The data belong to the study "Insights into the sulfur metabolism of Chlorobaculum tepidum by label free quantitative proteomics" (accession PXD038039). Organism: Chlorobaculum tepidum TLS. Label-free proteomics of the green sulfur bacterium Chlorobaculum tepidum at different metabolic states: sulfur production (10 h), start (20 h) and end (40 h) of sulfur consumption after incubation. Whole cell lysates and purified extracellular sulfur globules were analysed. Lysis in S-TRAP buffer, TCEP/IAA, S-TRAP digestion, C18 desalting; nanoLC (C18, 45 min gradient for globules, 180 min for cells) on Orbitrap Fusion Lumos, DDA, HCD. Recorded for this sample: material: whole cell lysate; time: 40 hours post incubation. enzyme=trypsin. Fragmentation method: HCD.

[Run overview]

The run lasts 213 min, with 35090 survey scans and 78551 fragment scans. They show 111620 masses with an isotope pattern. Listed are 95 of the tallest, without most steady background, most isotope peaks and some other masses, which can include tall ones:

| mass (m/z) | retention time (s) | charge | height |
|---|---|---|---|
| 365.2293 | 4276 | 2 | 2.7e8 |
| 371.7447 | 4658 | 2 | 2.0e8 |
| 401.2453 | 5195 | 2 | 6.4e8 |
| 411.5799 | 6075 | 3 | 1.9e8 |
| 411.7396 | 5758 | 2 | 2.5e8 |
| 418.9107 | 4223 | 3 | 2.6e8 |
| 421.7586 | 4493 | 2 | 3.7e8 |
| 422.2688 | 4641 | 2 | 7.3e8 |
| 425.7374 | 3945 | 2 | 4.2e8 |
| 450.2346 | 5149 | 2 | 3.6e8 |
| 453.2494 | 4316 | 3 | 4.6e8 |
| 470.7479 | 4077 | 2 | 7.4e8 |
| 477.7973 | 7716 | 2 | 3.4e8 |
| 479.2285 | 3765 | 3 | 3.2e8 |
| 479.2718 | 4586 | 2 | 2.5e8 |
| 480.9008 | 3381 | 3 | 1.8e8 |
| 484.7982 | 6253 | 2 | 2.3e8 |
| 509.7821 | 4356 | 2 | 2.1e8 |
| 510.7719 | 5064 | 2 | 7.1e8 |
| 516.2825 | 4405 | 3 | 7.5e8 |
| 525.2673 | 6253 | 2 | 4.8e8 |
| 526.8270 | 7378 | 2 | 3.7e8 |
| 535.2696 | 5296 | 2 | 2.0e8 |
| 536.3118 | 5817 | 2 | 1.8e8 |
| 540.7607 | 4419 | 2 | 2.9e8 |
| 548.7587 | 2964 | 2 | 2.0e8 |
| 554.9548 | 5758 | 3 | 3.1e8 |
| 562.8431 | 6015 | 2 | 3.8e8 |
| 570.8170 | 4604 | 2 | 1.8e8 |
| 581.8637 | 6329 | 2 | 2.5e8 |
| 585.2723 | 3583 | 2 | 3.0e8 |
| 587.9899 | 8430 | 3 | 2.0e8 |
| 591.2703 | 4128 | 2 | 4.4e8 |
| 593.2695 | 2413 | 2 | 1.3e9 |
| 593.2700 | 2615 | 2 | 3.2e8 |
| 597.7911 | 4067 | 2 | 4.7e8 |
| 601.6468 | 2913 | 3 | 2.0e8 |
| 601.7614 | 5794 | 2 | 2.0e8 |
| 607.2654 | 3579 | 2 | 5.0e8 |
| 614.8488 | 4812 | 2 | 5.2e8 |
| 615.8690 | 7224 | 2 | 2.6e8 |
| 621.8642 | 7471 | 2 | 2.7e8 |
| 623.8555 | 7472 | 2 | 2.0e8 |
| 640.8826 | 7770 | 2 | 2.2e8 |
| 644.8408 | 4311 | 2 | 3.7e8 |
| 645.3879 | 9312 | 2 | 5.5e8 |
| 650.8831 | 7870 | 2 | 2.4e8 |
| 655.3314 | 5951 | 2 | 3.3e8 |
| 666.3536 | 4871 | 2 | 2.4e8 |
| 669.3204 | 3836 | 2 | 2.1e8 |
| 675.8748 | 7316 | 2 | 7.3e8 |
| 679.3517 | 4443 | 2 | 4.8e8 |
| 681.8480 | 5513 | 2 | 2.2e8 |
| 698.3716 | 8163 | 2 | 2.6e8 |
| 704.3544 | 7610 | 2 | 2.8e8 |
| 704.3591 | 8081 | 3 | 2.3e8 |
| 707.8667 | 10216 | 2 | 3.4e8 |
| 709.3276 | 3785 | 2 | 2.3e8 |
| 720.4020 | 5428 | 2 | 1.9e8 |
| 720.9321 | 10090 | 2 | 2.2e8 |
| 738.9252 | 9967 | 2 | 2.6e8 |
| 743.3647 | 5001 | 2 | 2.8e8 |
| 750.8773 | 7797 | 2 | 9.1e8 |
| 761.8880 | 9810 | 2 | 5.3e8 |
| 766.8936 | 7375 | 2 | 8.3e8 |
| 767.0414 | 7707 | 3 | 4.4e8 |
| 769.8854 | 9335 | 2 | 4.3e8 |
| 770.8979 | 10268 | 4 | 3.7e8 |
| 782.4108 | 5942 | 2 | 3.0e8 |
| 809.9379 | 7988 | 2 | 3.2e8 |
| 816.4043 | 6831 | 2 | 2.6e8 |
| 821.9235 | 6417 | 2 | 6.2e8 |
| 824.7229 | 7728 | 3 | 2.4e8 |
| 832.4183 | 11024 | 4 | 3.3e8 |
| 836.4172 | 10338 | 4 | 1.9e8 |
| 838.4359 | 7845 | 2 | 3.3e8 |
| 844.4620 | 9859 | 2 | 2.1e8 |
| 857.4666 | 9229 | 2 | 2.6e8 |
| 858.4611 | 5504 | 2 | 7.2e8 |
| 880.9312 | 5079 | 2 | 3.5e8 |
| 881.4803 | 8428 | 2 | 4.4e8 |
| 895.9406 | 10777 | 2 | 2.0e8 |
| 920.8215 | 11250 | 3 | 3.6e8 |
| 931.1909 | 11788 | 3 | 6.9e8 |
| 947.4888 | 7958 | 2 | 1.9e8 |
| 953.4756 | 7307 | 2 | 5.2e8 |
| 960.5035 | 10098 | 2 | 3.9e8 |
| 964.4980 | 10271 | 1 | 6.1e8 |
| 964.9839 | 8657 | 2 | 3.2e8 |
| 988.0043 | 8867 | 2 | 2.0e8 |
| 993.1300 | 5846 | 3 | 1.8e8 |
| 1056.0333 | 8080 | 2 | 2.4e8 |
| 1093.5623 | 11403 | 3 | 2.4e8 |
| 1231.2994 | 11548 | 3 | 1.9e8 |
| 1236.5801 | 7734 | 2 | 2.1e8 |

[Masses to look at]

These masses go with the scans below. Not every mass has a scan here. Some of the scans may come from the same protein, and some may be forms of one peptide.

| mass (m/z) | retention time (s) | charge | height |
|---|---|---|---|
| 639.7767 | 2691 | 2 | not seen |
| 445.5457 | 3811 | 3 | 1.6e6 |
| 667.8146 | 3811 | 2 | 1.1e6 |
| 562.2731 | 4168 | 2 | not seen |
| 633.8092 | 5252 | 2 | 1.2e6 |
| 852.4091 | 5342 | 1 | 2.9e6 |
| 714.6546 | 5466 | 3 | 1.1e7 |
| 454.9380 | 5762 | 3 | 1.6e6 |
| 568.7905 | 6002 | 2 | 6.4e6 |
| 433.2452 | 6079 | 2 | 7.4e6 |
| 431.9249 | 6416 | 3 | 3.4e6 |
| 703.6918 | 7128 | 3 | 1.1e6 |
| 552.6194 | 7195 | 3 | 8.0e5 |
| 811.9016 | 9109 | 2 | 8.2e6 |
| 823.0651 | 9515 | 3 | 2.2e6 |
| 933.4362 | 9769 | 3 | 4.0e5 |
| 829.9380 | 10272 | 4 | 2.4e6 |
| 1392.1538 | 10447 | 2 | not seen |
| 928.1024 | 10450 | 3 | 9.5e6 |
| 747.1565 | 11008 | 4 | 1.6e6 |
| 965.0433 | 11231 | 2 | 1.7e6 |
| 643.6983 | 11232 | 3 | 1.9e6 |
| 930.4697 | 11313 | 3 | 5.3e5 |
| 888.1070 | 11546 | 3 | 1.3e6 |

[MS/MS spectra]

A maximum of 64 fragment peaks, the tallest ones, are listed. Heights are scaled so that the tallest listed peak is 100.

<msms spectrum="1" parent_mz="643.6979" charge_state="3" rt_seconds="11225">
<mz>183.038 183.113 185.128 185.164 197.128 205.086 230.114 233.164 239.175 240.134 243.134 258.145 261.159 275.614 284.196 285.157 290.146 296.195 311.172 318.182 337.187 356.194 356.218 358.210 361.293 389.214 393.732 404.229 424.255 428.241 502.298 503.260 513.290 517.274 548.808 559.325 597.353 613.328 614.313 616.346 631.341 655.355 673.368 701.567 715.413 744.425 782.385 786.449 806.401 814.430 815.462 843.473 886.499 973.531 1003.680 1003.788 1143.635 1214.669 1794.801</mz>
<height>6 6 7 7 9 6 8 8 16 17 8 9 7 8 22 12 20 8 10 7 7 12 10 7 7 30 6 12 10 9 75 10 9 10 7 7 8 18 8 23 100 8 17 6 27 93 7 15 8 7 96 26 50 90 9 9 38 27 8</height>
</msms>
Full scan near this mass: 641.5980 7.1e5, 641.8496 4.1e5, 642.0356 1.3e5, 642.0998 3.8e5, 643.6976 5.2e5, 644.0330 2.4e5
Candidate: VAIFGAGVAGLSAAIELVDR, probability 99%
Matched peaks: y5 631.34, y7 815.46, y6 744.43, y9 973.53, y4 502.30, y8 886.50, y11 1143.64, y3 389.21, y12 1214.67, b8 715.41, b10 843.47, b7 616.35, b3 284.20, y2 290.15, y5-H2O 613.33, internal-GLS-H2O 240.13, b9 786.45, internal-GAGV 285.16, internal-IEL 356.22, internal-GLS 258.15, internal-SAA 230.11, internal-IF-CO 233.16, y5-NH3 614.31, internal-IE 243.13, internal-IF 261.16, internal-IFG 318.18, b6 559.33, internal-AI 185.13

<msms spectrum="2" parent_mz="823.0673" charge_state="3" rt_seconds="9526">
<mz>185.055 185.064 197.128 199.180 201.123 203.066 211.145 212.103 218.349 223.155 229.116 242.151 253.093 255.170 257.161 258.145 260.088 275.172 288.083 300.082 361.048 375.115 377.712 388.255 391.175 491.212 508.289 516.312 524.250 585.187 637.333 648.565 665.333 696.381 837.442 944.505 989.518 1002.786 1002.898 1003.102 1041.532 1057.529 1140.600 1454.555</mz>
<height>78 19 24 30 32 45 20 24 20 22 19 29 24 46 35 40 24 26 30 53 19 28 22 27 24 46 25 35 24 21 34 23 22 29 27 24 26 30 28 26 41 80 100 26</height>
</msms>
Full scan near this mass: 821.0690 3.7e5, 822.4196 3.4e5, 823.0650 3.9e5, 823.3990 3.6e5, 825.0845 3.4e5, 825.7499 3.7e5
Candidate: DSDGDSIESGLHIVFGGYTQLQK at M+1, probability 90%
Matched peaks: y10 1140.60, b2-H2O 185.06, b3-H2O 300.08, b2 203.07, y9 1041.53, y2-NH3 258.15, y2-H2O 257.16, y4 516.31, internal-DGD 288.08, b4 375.12, y7 837.44, y3 388.26, y2 275.17, internal-SDG 260.09

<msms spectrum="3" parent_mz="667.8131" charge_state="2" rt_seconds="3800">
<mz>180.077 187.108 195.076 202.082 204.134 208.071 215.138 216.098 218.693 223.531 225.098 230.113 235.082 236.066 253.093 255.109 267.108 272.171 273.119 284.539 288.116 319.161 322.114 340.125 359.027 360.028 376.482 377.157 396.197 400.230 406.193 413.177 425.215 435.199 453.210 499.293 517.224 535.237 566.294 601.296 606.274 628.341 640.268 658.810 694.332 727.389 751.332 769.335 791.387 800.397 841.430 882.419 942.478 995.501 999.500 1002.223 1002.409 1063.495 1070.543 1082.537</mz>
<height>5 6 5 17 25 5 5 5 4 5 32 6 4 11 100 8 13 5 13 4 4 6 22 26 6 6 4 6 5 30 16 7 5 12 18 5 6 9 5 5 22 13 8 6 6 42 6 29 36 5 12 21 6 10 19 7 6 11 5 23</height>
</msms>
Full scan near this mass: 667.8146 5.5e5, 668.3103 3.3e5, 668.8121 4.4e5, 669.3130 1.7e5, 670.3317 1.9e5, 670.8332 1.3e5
Candidate: DHSLIYAESDGK, probability 99%
Matched peaks: b2 253.09, a2 225.10, y7 769.34, b3 340.13, y2 204.13, y10 1082.54, y6 606.27, b3-H2O 322.11, y8 882.42, b4 453.21, y4 406.19, b4-H2O 435.20, y9 995.50, y5 535.24, y3 319.16, y5-H2O 517.22, y7-H2O 751.33, y2-NH3 187.11, prec-H2O++ 658.81, b5 566.29, b7 800.40, a4 425.22, y11-H2O++ 601.30, b2-H2O 235.08
Another precursor seems to contribute: NSAGTNPFM[Oxidation]PQR [z=2] - b2 202.08, b3 273.12, y3 400.23, y5 694.33, y6 791.39, y9 1063.50

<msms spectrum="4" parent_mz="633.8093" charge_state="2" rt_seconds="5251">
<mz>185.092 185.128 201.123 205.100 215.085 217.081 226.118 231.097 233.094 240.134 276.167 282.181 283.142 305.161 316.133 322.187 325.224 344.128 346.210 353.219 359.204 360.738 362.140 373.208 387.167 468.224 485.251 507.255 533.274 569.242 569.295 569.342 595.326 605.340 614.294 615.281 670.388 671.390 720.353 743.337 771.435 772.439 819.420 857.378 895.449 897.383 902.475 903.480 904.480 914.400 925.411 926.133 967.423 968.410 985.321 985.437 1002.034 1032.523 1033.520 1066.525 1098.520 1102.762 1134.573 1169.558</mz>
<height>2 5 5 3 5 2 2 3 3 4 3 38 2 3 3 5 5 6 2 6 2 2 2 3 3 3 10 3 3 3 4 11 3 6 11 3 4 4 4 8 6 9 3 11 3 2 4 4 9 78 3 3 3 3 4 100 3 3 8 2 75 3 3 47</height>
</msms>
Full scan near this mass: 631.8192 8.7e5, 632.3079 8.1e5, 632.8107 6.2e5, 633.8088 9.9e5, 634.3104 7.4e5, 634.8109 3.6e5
Candidate: PALAGNEEYFR, probability 99%
Matched peaks: y8 985.44, y7 914.40, y9 1098.52, y10 1169.56, b3 282.18, y4 614.29, y6 857.38, y3 485.25, y5 743.34, b4 353.22, y2 322.19, internal-AL 185.13, a4 325.22, y2-NH3 305.16, y3-NH3 468.22, y8-H2O 967.42, y8-NH3 968.41, b6-NH3 507.26

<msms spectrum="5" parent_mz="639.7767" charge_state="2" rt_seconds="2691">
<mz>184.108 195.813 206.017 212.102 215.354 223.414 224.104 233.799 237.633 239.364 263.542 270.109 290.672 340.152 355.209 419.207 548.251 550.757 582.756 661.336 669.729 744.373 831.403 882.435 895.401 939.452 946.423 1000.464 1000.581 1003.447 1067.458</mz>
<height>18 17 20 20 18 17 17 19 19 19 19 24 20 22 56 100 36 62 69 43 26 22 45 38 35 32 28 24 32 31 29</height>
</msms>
Candidate: NPGDSM[Oxidation]IEPM[Oxidation]R, probability 99%
Matched peaks: y3 419.21, y10++ 582.76, y10-CH4SO++ 550.76, y3-CH4SO 355.21, y7-CH4SO 831.40, y5 661.34, y4 548.25, y7 895.40, y9-CH4SO 1003.45, y9 1067.46, internal-PGD 270.11, y6-CH4SO 744.37, b2 212.10, a2 184.11

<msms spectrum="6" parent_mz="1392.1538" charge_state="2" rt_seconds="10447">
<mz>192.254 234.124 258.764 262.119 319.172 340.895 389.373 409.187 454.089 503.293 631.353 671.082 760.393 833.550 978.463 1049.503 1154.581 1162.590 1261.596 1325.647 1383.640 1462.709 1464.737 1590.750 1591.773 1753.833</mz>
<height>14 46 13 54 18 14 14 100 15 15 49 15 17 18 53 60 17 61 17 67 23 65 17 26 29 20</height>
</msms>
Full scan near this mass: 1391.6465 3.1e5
Candidate: NFFLAGDYTYQHYLASMEGAALSGR at M+1, probability 99%
Matched peaks: b3 409.19, y13 1325.65, y14 1462.71, y12 1162.59, y11 1049.50, b2 262.12, y10 978.46, y7 631.35, a2 234.12, y16 1753.83, y3 319.17, y8 760.39, y5 503.29

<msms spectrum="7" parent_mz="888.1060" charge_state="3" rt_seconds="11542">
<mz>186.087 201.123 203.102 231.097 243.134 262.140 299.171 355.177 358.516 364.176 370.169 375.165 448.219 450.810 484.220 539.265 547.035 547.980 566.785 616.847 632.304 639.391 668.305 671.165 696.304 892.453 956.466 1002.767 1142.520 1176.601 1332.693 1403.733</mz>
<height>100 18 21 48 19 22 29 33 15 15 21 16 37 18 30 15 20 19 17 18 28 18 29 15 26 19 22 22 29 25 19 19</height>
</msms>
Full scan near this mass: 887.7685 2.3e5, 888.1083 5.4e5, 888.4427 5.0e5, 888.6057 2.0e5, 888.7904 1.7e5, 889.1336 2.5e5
Candidate: ANLPSPWAEVVGGLQADFLTM[Oxidation]WDK at M+1, probability 90%
Matched peaks: b2 186.09, y3 448.22, internal-PWA 355.18, internal-PWAE 484.22, y9 1142.52, internal-PSPWAE 668.31, b3 299.17, y5-CH4SO 632.30, y5 696.30, y2 262.14, y7 956.47, y7-CH4SO 892.45, internal-PSPWA 539.27

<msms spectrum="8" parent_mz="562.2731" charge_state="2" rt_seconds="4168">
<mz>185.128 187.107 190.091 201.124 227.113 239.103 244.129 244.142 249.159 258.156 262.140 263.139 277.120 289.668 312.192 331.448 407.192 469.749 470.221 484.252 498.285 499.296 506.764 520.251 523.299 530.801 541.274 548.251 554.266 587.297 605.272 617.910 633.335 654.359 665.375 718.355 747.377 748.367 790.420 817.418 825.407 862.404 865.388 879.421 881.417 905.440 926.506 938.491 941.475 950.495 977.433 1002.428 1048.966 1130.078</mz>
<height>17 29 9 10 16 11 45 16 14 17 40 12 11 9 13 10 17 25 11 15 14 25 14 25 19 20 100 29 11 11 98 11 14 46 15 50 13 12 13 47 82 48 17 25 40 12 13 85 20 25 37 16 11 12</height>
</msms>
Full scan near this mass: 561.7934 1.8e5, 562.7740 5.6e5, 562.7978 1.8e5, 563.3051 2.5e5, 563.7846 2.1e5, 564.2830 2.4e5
Candidate: SRFELNDDK, probability 99%
Matched peaks: b7 862.40, y2-H2O 244.13, y2 262.14, b8 977.43, b4 520.25, b2-NH3 227.11, b2 244.14, b5 633.34, b6 747.38

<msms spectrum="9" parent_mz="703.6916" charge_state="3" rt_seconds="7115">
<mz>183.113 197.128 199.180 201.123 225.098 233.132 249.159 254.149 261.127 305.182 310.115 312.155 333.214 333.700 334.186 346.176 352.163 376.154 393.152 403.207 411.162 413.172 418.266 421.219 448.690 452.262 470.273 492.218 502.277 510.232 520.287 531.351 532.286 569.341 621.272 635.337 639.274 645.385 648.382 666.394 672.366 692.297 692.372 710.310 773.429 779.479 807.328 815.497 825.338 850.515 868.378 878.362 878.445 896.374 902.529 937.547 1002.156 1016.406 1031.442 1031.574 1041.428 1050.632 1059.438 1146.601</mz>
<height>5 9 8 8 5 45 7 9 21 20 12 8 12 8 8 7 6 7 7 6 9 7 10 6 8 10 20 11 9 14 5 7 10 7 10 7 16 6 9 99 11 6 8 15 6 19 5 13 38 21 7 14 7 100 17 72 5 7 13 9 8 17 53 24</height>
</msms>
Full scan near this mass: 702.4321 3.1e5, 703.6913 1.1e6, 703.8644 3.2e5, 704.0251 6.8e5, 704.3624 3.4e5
Candidate: DGHTVEADAYISALPVHSVK, probability 99%
Matched peaks: b9 896.37, y6 666.39, y9 937.55, b10 1059.44, b8 825.34, y8 850.52, y4 470.27, y7 779.48, y10 1050.63, b6 639.27, b7 710.31, b9-H2O 878.36, b5 510.23, a10 1031.44, b3 310.12, y3 333.21, b5-H2O 492.22, y4-H2O 452.26, internal-PV 197.13, b4 411.16, y6-H2O 648.38, b10-H2O 1041.43, y6++ 333.70, b9++ 448.69, internal-PVH 334.19, internal-TV 201.12, a9 868.38, b4-H2O 393.15, b8++ 413.17, y5 569.34, internal-PVHS 421.22, b7-H2O 692.30, internal-HS 225.10, internal-PVHSV 520.29, b8-H2O 807.33, internal-TV-H2O 183.11
Another precursor seems to contribute: M[Oxidation]LDESGLNLISAK [z=2] - b2 261.13, y3 305.18, b3 376.15, y4 418.27, y5 531.35, y8 815.50, y9 902.53, y10 1031.57, y11 1146.60

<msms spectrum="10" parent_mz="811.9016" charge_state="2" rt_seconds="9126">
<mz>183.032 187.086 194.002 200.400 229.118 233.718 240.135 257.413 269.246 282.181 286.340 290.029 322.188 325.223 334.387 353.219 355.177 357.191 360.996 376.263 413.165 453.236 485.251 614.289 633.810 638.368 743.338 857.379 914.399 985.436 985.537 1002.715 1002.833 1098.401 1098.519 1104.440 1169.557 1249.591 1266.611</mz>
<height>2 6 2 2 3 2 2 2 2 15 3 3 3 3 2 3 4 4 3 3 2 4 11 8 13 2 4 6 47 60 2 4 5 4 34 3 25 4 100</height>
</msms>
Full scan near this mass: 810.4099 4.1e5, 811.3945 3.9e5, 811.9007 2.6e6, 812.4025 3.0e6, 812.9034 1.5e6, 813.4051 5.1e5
Compared with scan 4, the neutral mass is about 356.18 Da heavier. Recurring here: scan 4's y3, y4, y5, y6, y7, y8, y9 and y10. Moved by the same mass: scan 4's b3 to 638.37 (b6 here).
Candidate: GLWPALAGNEEYFR, probability 99%
Matched peaks: y11 1266.61, y8 985.44, y7 914.40, y9 1098.52, y10 1169.56, internal-PAL 282.18, y11++ 633.81, y3 485.25, y4 614.29, y6 857.38, internal-WPA 355.18, y11-NH3 1249.59, y5 743.34, b3 357.19, internal-PALA 353.22, y2 322.19, b6 638.37

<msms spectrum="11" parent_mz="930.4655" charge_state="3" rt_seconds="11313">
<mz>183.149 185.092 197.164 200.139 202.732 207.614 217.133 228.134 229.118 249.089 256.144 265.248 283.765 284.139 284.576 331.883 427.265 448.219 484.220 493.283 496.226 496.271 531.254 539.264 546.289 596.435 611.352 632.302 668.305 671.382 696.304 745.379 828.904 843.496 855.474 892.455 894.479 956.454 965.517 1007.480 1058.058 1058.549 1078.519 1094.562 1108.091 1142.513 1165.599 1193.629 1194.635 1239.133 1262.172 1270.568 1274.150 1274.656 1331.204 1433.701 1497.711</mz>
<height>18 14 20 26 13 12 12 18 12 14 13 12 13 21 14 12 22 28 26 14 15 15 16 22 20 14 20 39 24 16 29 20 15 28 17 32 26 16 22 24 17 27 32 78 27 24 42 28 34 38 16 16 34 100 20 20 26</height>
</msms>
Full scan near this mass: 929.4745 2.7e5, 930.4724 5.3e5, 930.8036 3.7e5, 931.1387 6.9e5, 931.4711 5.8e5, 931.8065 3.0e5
Candidate: KANLPSPWAEVVGGLQADFLTM[Oxidation]WDK, probability 90%
Matched peaks: b10 1094.56, y5-CH4SO 632.30, b11 13C 1194.64, y7-CH4SO 892.46, y9-CH4SO 1078.52, y5 696.30, b11 1193.63, y3 448.22, b2 200.14, internal-PWAE 484.22, y13 1497.71, b8 894.48, internal-PSPWAE 668.31, y9 1142.51, y8-CH4SO 1007.48, b4 427.27, b9 965.52, b10-NH3++ 539.26, y13-CH4SO 1433.70, b6 611.35, internal-GGL 228.13, y4-CH4SO 531.25, y10 1270.57, y7 956.45

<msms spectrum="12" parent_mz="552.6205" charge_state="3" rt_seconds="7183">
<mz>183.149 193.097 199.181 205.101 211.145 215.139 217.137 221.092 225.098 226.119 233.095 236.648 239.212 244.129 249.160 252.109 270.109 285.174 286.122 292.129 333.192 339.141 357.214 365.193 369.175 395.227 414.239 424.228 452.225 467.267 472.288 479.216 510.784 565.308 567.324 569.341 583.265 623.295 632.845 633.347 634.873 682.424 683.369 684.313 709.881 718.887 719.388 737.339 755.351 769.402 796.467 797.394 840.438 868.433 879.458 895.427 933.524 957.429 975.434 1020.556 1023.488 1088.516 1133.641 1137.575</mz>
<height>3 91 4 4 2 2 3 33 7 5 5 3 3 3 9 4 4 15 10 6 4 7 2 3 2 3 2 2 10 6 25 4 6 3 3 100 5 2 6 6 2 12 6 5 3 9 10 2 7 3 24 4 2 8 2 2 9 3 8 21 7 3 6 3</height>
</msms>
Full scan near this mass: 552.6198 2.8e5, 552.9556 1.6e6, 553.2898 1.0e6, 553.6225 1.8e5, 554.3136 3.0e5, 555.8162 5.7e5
Candidate: YLDKIGAGDNYLWK, probability 90%
Matched peaks: a2 249.16, y9 1023.49, y11++ 13C 633.35, y11++ 632.85, y2 333.19, y7 895.43
Another precursor seems to contribute: GYATMISHNIPPLSR [z=3] - b2 221.09, b3 292.13, y4 472.29, y5 569.34, y6 682.42, y7 796.47, y8 933.52, b9 975.43, y9 1020.56, b10 1088.52, y10 1133.64

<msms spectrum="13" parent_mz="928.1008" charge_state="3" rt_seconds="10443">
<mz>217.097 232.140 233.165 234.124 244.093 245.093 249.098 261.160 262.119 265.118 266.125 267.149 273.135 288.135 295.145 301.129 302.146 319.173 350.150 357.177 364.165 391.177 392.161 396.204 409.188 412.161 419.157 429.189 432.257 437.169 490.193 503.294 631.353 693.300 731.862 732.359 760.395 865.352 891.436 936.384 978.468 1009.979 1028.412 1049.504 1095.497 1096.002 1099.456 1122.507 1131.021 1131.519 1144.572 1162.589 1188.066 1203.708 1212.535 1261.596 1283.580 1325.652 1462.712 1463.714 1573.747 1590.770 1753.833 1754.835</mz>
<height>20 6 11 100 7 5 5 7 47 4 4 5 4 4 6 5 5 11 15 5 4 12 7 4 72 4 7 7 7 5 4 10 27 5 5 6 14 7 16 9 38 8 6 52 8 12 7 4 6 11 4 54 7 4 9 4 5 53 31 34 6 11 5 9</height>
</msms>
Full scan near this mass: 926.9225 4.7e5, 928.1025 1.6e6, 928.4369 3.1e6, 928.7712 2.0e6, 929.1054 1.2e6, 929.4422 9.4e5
Candidate: NFFLAGDYTYQHYLASMEGAALSGR, probability 99%
Matched peaks: a2 234.12, b3 409.19, y12 1162.59, y13 1325.65, y11 1049.50, b2 262.12, y10 978.47, y14 13C 1463.71, y14 1462.71, y7 631.35, y9 891.44, y8 760.40, y20++ 13C 1096.00, b3-H2O 391.18, y15 1590.77, y3 319.17, y21++ 13C 1131.52, internal-FL-CO 233.17, y5 503.29, y16 13C 1754.84, y20++ 1095.50, internal-YQH 429.19, internal-AGD 244.09, internal-FL 261.16, y4 432.26, b3-NH3 392.16, internal-ASME 419.16, y21++ 1131.02, y14++ 13C 732.36, internal-FF 295.15, y15-NH3 1573.75, y2 232.14, internal-FF-CO 267.15, internal-GDYT 437.17, y14++ 731.86, y3-NH3 302.15, b2-NH3 245.09, y16 1753.83, internal-LAGD 357.18, internal-HY 301.13, y12-H2O 1144.57, internal-YT 265.12, internal-HY-CO 273.14, y21-NH3++ 1122.51, internal-QH 266.13

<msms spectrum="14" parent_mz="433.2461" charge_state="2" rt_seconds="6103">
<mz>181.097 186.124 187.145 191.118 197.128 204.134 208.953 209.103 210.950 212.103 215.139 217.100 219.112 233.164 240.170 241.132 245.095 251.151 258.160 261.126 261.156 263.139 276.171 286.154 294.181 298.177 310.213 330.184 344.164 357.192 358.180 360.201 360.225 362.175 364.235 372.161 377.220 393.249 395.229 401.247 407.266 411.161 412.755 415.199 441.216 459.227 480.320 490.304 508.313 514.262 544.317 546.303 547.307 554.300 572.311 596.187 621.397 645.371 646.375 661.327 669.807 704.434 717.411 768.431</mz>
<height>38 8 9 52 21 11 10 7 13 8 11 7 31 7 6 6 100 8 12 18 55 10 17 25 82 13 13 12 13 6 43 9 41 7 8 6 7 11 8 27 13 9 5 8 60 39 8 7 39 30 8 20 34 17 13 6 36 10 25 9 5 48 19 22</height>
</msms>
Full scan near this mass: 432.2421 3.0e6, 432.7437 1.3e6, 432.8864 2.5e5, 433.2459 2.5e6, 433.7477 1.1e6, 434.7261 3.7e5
Candidate: PM[Oxidation]ITIFK, probability 99%
Matched peaks: b2 245.10, y2 294.18, b4-H2O 441.22, y6-CH4SO 704.43, b3 358.18, y4 508.31, b4 459.23, b2-CH4SO 181.10, y5 621.40, prec-CH4SO++ 401.25, y6 768.43, b5-H2O 554.30, y2-H2O 276.17, internal-M[Oxidation]IT-H2O 344.16, b5 572.31, y3 407.27, a3 330.18, b4-CH4SO 395.23, a5 544.32, y4-H2O 490.30, a2 217.10, internal-M[Oxidation]IT 362.18

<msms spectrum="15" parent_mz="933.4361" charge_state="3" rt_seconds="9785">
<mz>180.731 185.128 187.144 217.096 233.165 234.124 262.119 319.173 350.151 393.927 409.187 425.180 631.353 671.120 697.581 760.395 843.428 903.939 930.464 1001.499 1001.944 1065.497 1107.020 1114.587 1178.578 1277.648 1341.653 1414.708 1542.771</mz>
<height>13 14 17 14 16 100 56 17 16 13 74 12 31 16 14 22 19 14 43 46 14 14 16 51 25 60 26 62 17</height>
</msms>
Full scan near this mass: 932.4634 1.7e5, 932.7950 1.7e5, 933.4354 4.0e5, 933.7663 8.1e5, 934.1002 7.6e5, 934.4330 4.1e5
Compared with scan 13, this peptide measures about 16.01 Da heavier. Recurring here: that scan's b2, b3, y3, y7 and y8. Moved by the same mass: that scan's y11 to 1065.50, y12 to 1178.58, y13 to 1341.65.
Candidate: NFFLAGDYTYQHYLASM[Oxidation]EGAALSGR, probability 90%
Matched peaks: a2 234.12, b3 409.19, y14-CH4SO 1414.71, y13-CH4SO 1277.65, b2 262.12, y12-CH4SO 1114.59, y11-CH4SO 1001.50, y10-CH4SO 930.46, y7 631.35, y13 1341.65, y12 1178.58, y8 760.40, y9-CH4SO 843.43, y15-CH4SO 1542.77, y3 319.17, y11 1065.50, internal-LA 185.13

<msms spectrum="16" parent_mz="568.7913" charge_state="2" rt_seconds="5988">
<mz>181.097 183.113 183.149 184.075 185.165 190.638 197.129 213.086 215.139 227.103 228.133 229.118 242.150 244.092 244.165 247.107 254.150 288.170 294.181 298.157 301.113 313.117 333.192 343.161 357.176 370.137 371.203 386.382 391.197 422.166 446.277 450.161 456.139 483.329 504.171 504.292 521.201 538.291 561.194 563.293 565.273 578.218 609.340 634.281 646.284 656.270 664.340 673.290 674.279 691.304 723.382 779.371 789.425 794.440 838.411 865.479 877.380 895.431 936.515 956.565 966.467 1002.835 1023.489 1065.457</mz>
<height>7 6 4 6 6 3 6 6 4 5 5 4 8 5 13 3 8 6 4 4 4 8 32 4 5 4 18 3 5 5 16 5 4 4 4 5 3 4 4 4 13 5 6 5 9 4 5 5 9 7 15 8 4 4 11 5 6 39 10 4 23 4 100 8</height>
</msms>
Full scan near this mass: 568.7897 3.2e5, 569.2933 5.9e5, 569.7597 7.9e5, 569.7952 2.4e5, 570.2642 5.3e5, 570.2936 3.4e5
Compared with scan 12, the neutral mass is about 519.27 Da lighter. The peaks in common include scan 12's y2, y7 and y9.
Candidate: IGAGDNYLWK, probability 99%
Matched peaks: y9 1023.49, y7 895.43, y2 333.19, y8 966.47, y3 446.28, y5 723.38, y6 838.41, b7-NH3 674.28, b3 242.15, b7 691.30, y4 609.34, internal-GDNY 450.16, b7-H2O 673.29, internal-NYL 391.20, internal-AGD 244.09, internal-GAGD 301.11

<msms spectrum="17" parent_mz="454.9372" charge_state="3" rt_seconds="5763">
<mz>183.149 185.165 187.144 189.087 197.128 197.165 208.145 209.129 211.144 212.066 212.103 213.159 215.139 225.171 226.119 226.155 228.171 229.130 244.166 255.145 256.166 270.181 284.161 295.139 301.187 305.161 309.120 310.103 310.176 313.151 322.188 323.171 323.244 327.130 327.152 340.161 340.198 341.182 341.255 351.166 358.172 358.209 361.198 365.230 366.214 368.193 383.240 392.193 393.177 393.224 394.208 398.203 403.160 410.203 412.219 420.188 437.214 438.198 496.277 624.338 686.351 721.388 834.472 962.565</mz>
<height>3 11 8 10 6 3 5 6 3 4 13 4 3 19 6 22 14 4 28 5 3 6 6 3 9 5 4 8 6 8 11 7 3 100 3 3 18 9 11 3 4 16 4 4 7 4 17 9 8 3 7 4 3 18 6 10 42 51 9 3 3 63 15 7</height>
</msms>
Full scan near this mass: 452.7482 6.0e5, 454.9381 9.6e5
Candidate: STIVKIPQSVYK, probability 99%
Matched peaks: y6 721.39, y7 834.47, b2 189.09, y4 496.28, y8 962.57, b3-H2O 284.16, y2 310.18, y6++ 361.20, y5 624.34, b5-H2O++ 256.17

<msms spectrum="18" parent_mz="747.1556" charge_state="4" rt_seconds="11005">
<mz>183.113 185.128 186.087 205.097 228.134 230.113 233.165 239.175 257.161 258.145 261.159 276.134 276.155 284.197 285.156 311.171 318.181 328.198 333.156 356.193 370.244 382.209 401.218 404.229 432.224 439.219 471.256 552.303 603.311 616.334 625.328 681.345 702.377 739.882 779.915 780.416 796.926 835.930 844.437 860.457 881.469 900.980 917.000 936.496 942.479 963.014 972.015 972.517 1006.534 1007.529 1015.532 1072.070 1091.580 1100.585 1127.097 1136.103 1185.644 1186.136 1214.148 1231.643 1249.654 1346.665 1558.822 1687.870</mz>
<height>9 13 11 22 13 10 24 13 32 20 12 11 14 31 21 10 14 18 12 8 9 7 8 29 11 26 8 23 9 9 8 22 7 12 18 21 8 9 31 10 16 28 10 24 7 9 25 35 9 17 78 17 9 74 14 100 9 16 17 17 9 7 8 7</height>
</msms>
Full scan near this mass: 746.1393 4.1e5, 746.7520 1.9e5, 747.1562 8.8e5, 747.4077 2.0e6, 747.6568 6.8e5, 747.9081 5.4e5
Against scan 1, the neutral mass is about 1056.52 Da heavier. Recurring here: scan 1's b3. Moved by the same mass: that scan's y2 to 1346.67 (y11 here), y4 to 1558.82 (y13 here), y5 to 1687.87 (y14 here).
Candidate: VAIFGAGVAGLSAAIELVDRGHTVELYEK, probability 99%
Matched peaks: y21++ 1136.10, y18++ 1015.53, y20++ 1100.59, y17++ 13C 972.52, b3 284.20, y14++ 844.44, y15++ 900.98, y3 439.22, y17++ 972.02, y16++ 936.50, internal-IF-CO 233.17, y4 552.30, internal-FG 205.10, y5 681.35, internal-GAGV 285.16, y6 780.42, y2-H2O 258.15, y13++ 779.92, y10 1231.64, y23++ 1214.15, y19++ 1072.07, y7 881.47, y2 276.16, y21-H2O++ 1127.10, internal-IFG 318.18, internal-AGV 228.13, internal-AI 185.13, internal-IF 261.16, internal-FGAG 333.16, internal-GAG 186.09, internal-FGA 276.13, internal-SAA 230.11, y18-H2O++ 1006.53, y17-H2O++ 963.01, y14-NH3++ 835.93, y20-H2O++ 1091.58, y13 1558.82, y11 1346.67, y14 1687.87

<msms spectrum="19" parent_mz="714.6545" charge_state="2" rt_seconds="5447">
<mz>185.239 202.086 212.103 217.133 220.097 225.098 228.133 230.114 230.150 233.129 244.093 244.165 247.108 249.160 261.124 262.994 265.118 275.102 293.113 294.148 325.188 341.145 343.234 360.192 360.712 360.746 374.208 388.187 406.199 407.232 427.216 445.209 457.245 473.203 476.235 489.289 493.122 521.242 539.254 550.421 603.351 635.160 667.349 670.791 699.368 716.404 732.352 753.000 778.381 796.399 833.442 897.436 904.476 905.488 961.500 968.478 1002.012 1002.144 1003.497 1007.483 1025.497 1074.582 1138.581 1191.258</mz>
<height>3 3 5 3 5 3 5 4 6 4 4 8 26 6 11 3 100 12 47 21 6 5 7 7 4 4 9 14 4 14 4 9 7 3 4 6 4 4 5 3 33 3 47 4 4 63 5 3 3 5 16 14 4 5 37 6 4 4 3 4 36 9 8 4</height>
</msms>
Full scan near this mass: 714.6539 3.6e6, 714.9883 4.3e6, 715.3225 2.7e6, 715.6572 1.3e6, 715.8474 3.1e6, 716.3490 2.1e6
Candidate: not identified

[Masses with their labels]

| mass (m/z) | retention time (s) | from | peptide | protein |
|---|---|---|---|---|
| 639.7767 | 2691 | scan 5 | NPGDSM[Oxidation]IEPM[Oxidation]R | Zeta-carotene desaturase (Q8KCK1) |
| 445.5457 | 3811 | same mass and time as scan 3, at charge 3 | DHSLIYAESDGK | Zeta-carotene desaturase (Q8KCK1) |
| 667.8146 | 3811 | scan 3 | DHSLIYAESDGK | Zeta-carotene desaturase (Q8KCK1) |
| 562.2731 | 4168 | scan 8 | SRFELNDDK | Zeta-carotene desaturase (Q8KCK1) |
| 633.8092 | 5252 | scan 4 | PALAGNEEYFR | Zeta-carotene desaturase (Q8KCK1) |
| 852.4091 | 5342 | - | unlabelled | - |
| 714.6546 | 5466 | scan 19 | unlabelled | - |
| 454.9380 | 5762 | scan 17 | STIVKIPQSVYK | Zeta-carotene desaturase (Q8KCK1) |
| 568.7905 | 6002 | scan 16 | IGAGDNYLWK | Zeta-carotene desaturase (Q8KCK1) |
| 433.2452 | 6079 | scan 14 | PM[Oxidation]ITIFK | Zeta-carotene desaturase (Q8KCK1) |
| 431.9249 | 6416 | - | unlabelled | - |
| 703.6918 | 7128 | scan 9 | DGHTVEADAYISALPVHSVK | Zeta-carotene desaturase (Q8KCK1) |
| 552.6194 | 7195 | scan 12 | YLDKIGAGDNYLWK | Zeta-carotene desaturase (Q8KCK1) |
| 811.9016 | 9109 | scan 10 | GLWPALAGNEEYFR | Zeta-carotene desaturase (Q8KCK1) |
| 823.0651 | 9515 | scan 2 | DSDGDSIESGLHIVFGGYTQLQK at M+1 | Zeta-carotene desaturase (Q8KCK1) |
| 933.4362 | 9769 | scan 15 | NFFLAGDYTYQHYLASM[Oxidation]EGAALSGR | Zeta-carotene desaturase (Q8KCK1) |
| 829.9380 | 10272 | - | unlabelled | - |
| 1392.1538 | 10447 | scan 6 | NFFLAGDYTYQHYLASMEGAALSGR at M+1 | Zeta-carotene desaturase (Q8KCK1) |
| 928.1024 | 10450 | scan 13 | NFFLAGDYTYQHYLASMEGAALSGR | Zeta-carotene desaturase (Q8KCK1) |
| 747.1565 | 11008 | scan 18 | VAIFGAGVAGLSAAIELVDRGHTVELYEK | Zeta-carotene desaturase (Q8KCK1) |
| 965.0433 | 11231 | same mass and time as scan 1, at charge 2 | VAIFGAGVAGLSAAIELVDR | Zeta-carotene desaturase (Q8KCK1) |
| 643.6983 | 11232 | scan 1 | VAIFGAGVAGLSAAIELVDR | Zeta-carotene desaturase (Q8KCK1) |
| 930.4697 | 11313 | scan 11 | KANLPSPWAEVVGGLQADFLTM[Oxidation]WDK | Zeta-carotene desaturase (Q8KCK1) |
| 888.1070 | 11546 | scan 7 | ANLPSPWAEVVGGLQADFLTM[Oxidation]WDK at M+1 | Zeta-carotene desaturase (Q8KCK1) |

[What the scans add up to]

- Scans 1, 2, 3, 4, 5, 6, 7, 8, 9, 10, 11, 12, 13, 14, 15, 16, 17 and 18: 16 peptides of Zeta-carotene desaturase (CT1414, Q8KCK1). These scans cover residues 3-31, 44-92, 98-122, 128-141, 185-191, 208-218, 235-243, 252-271, 388-399 and 417-441 of its 453 residues.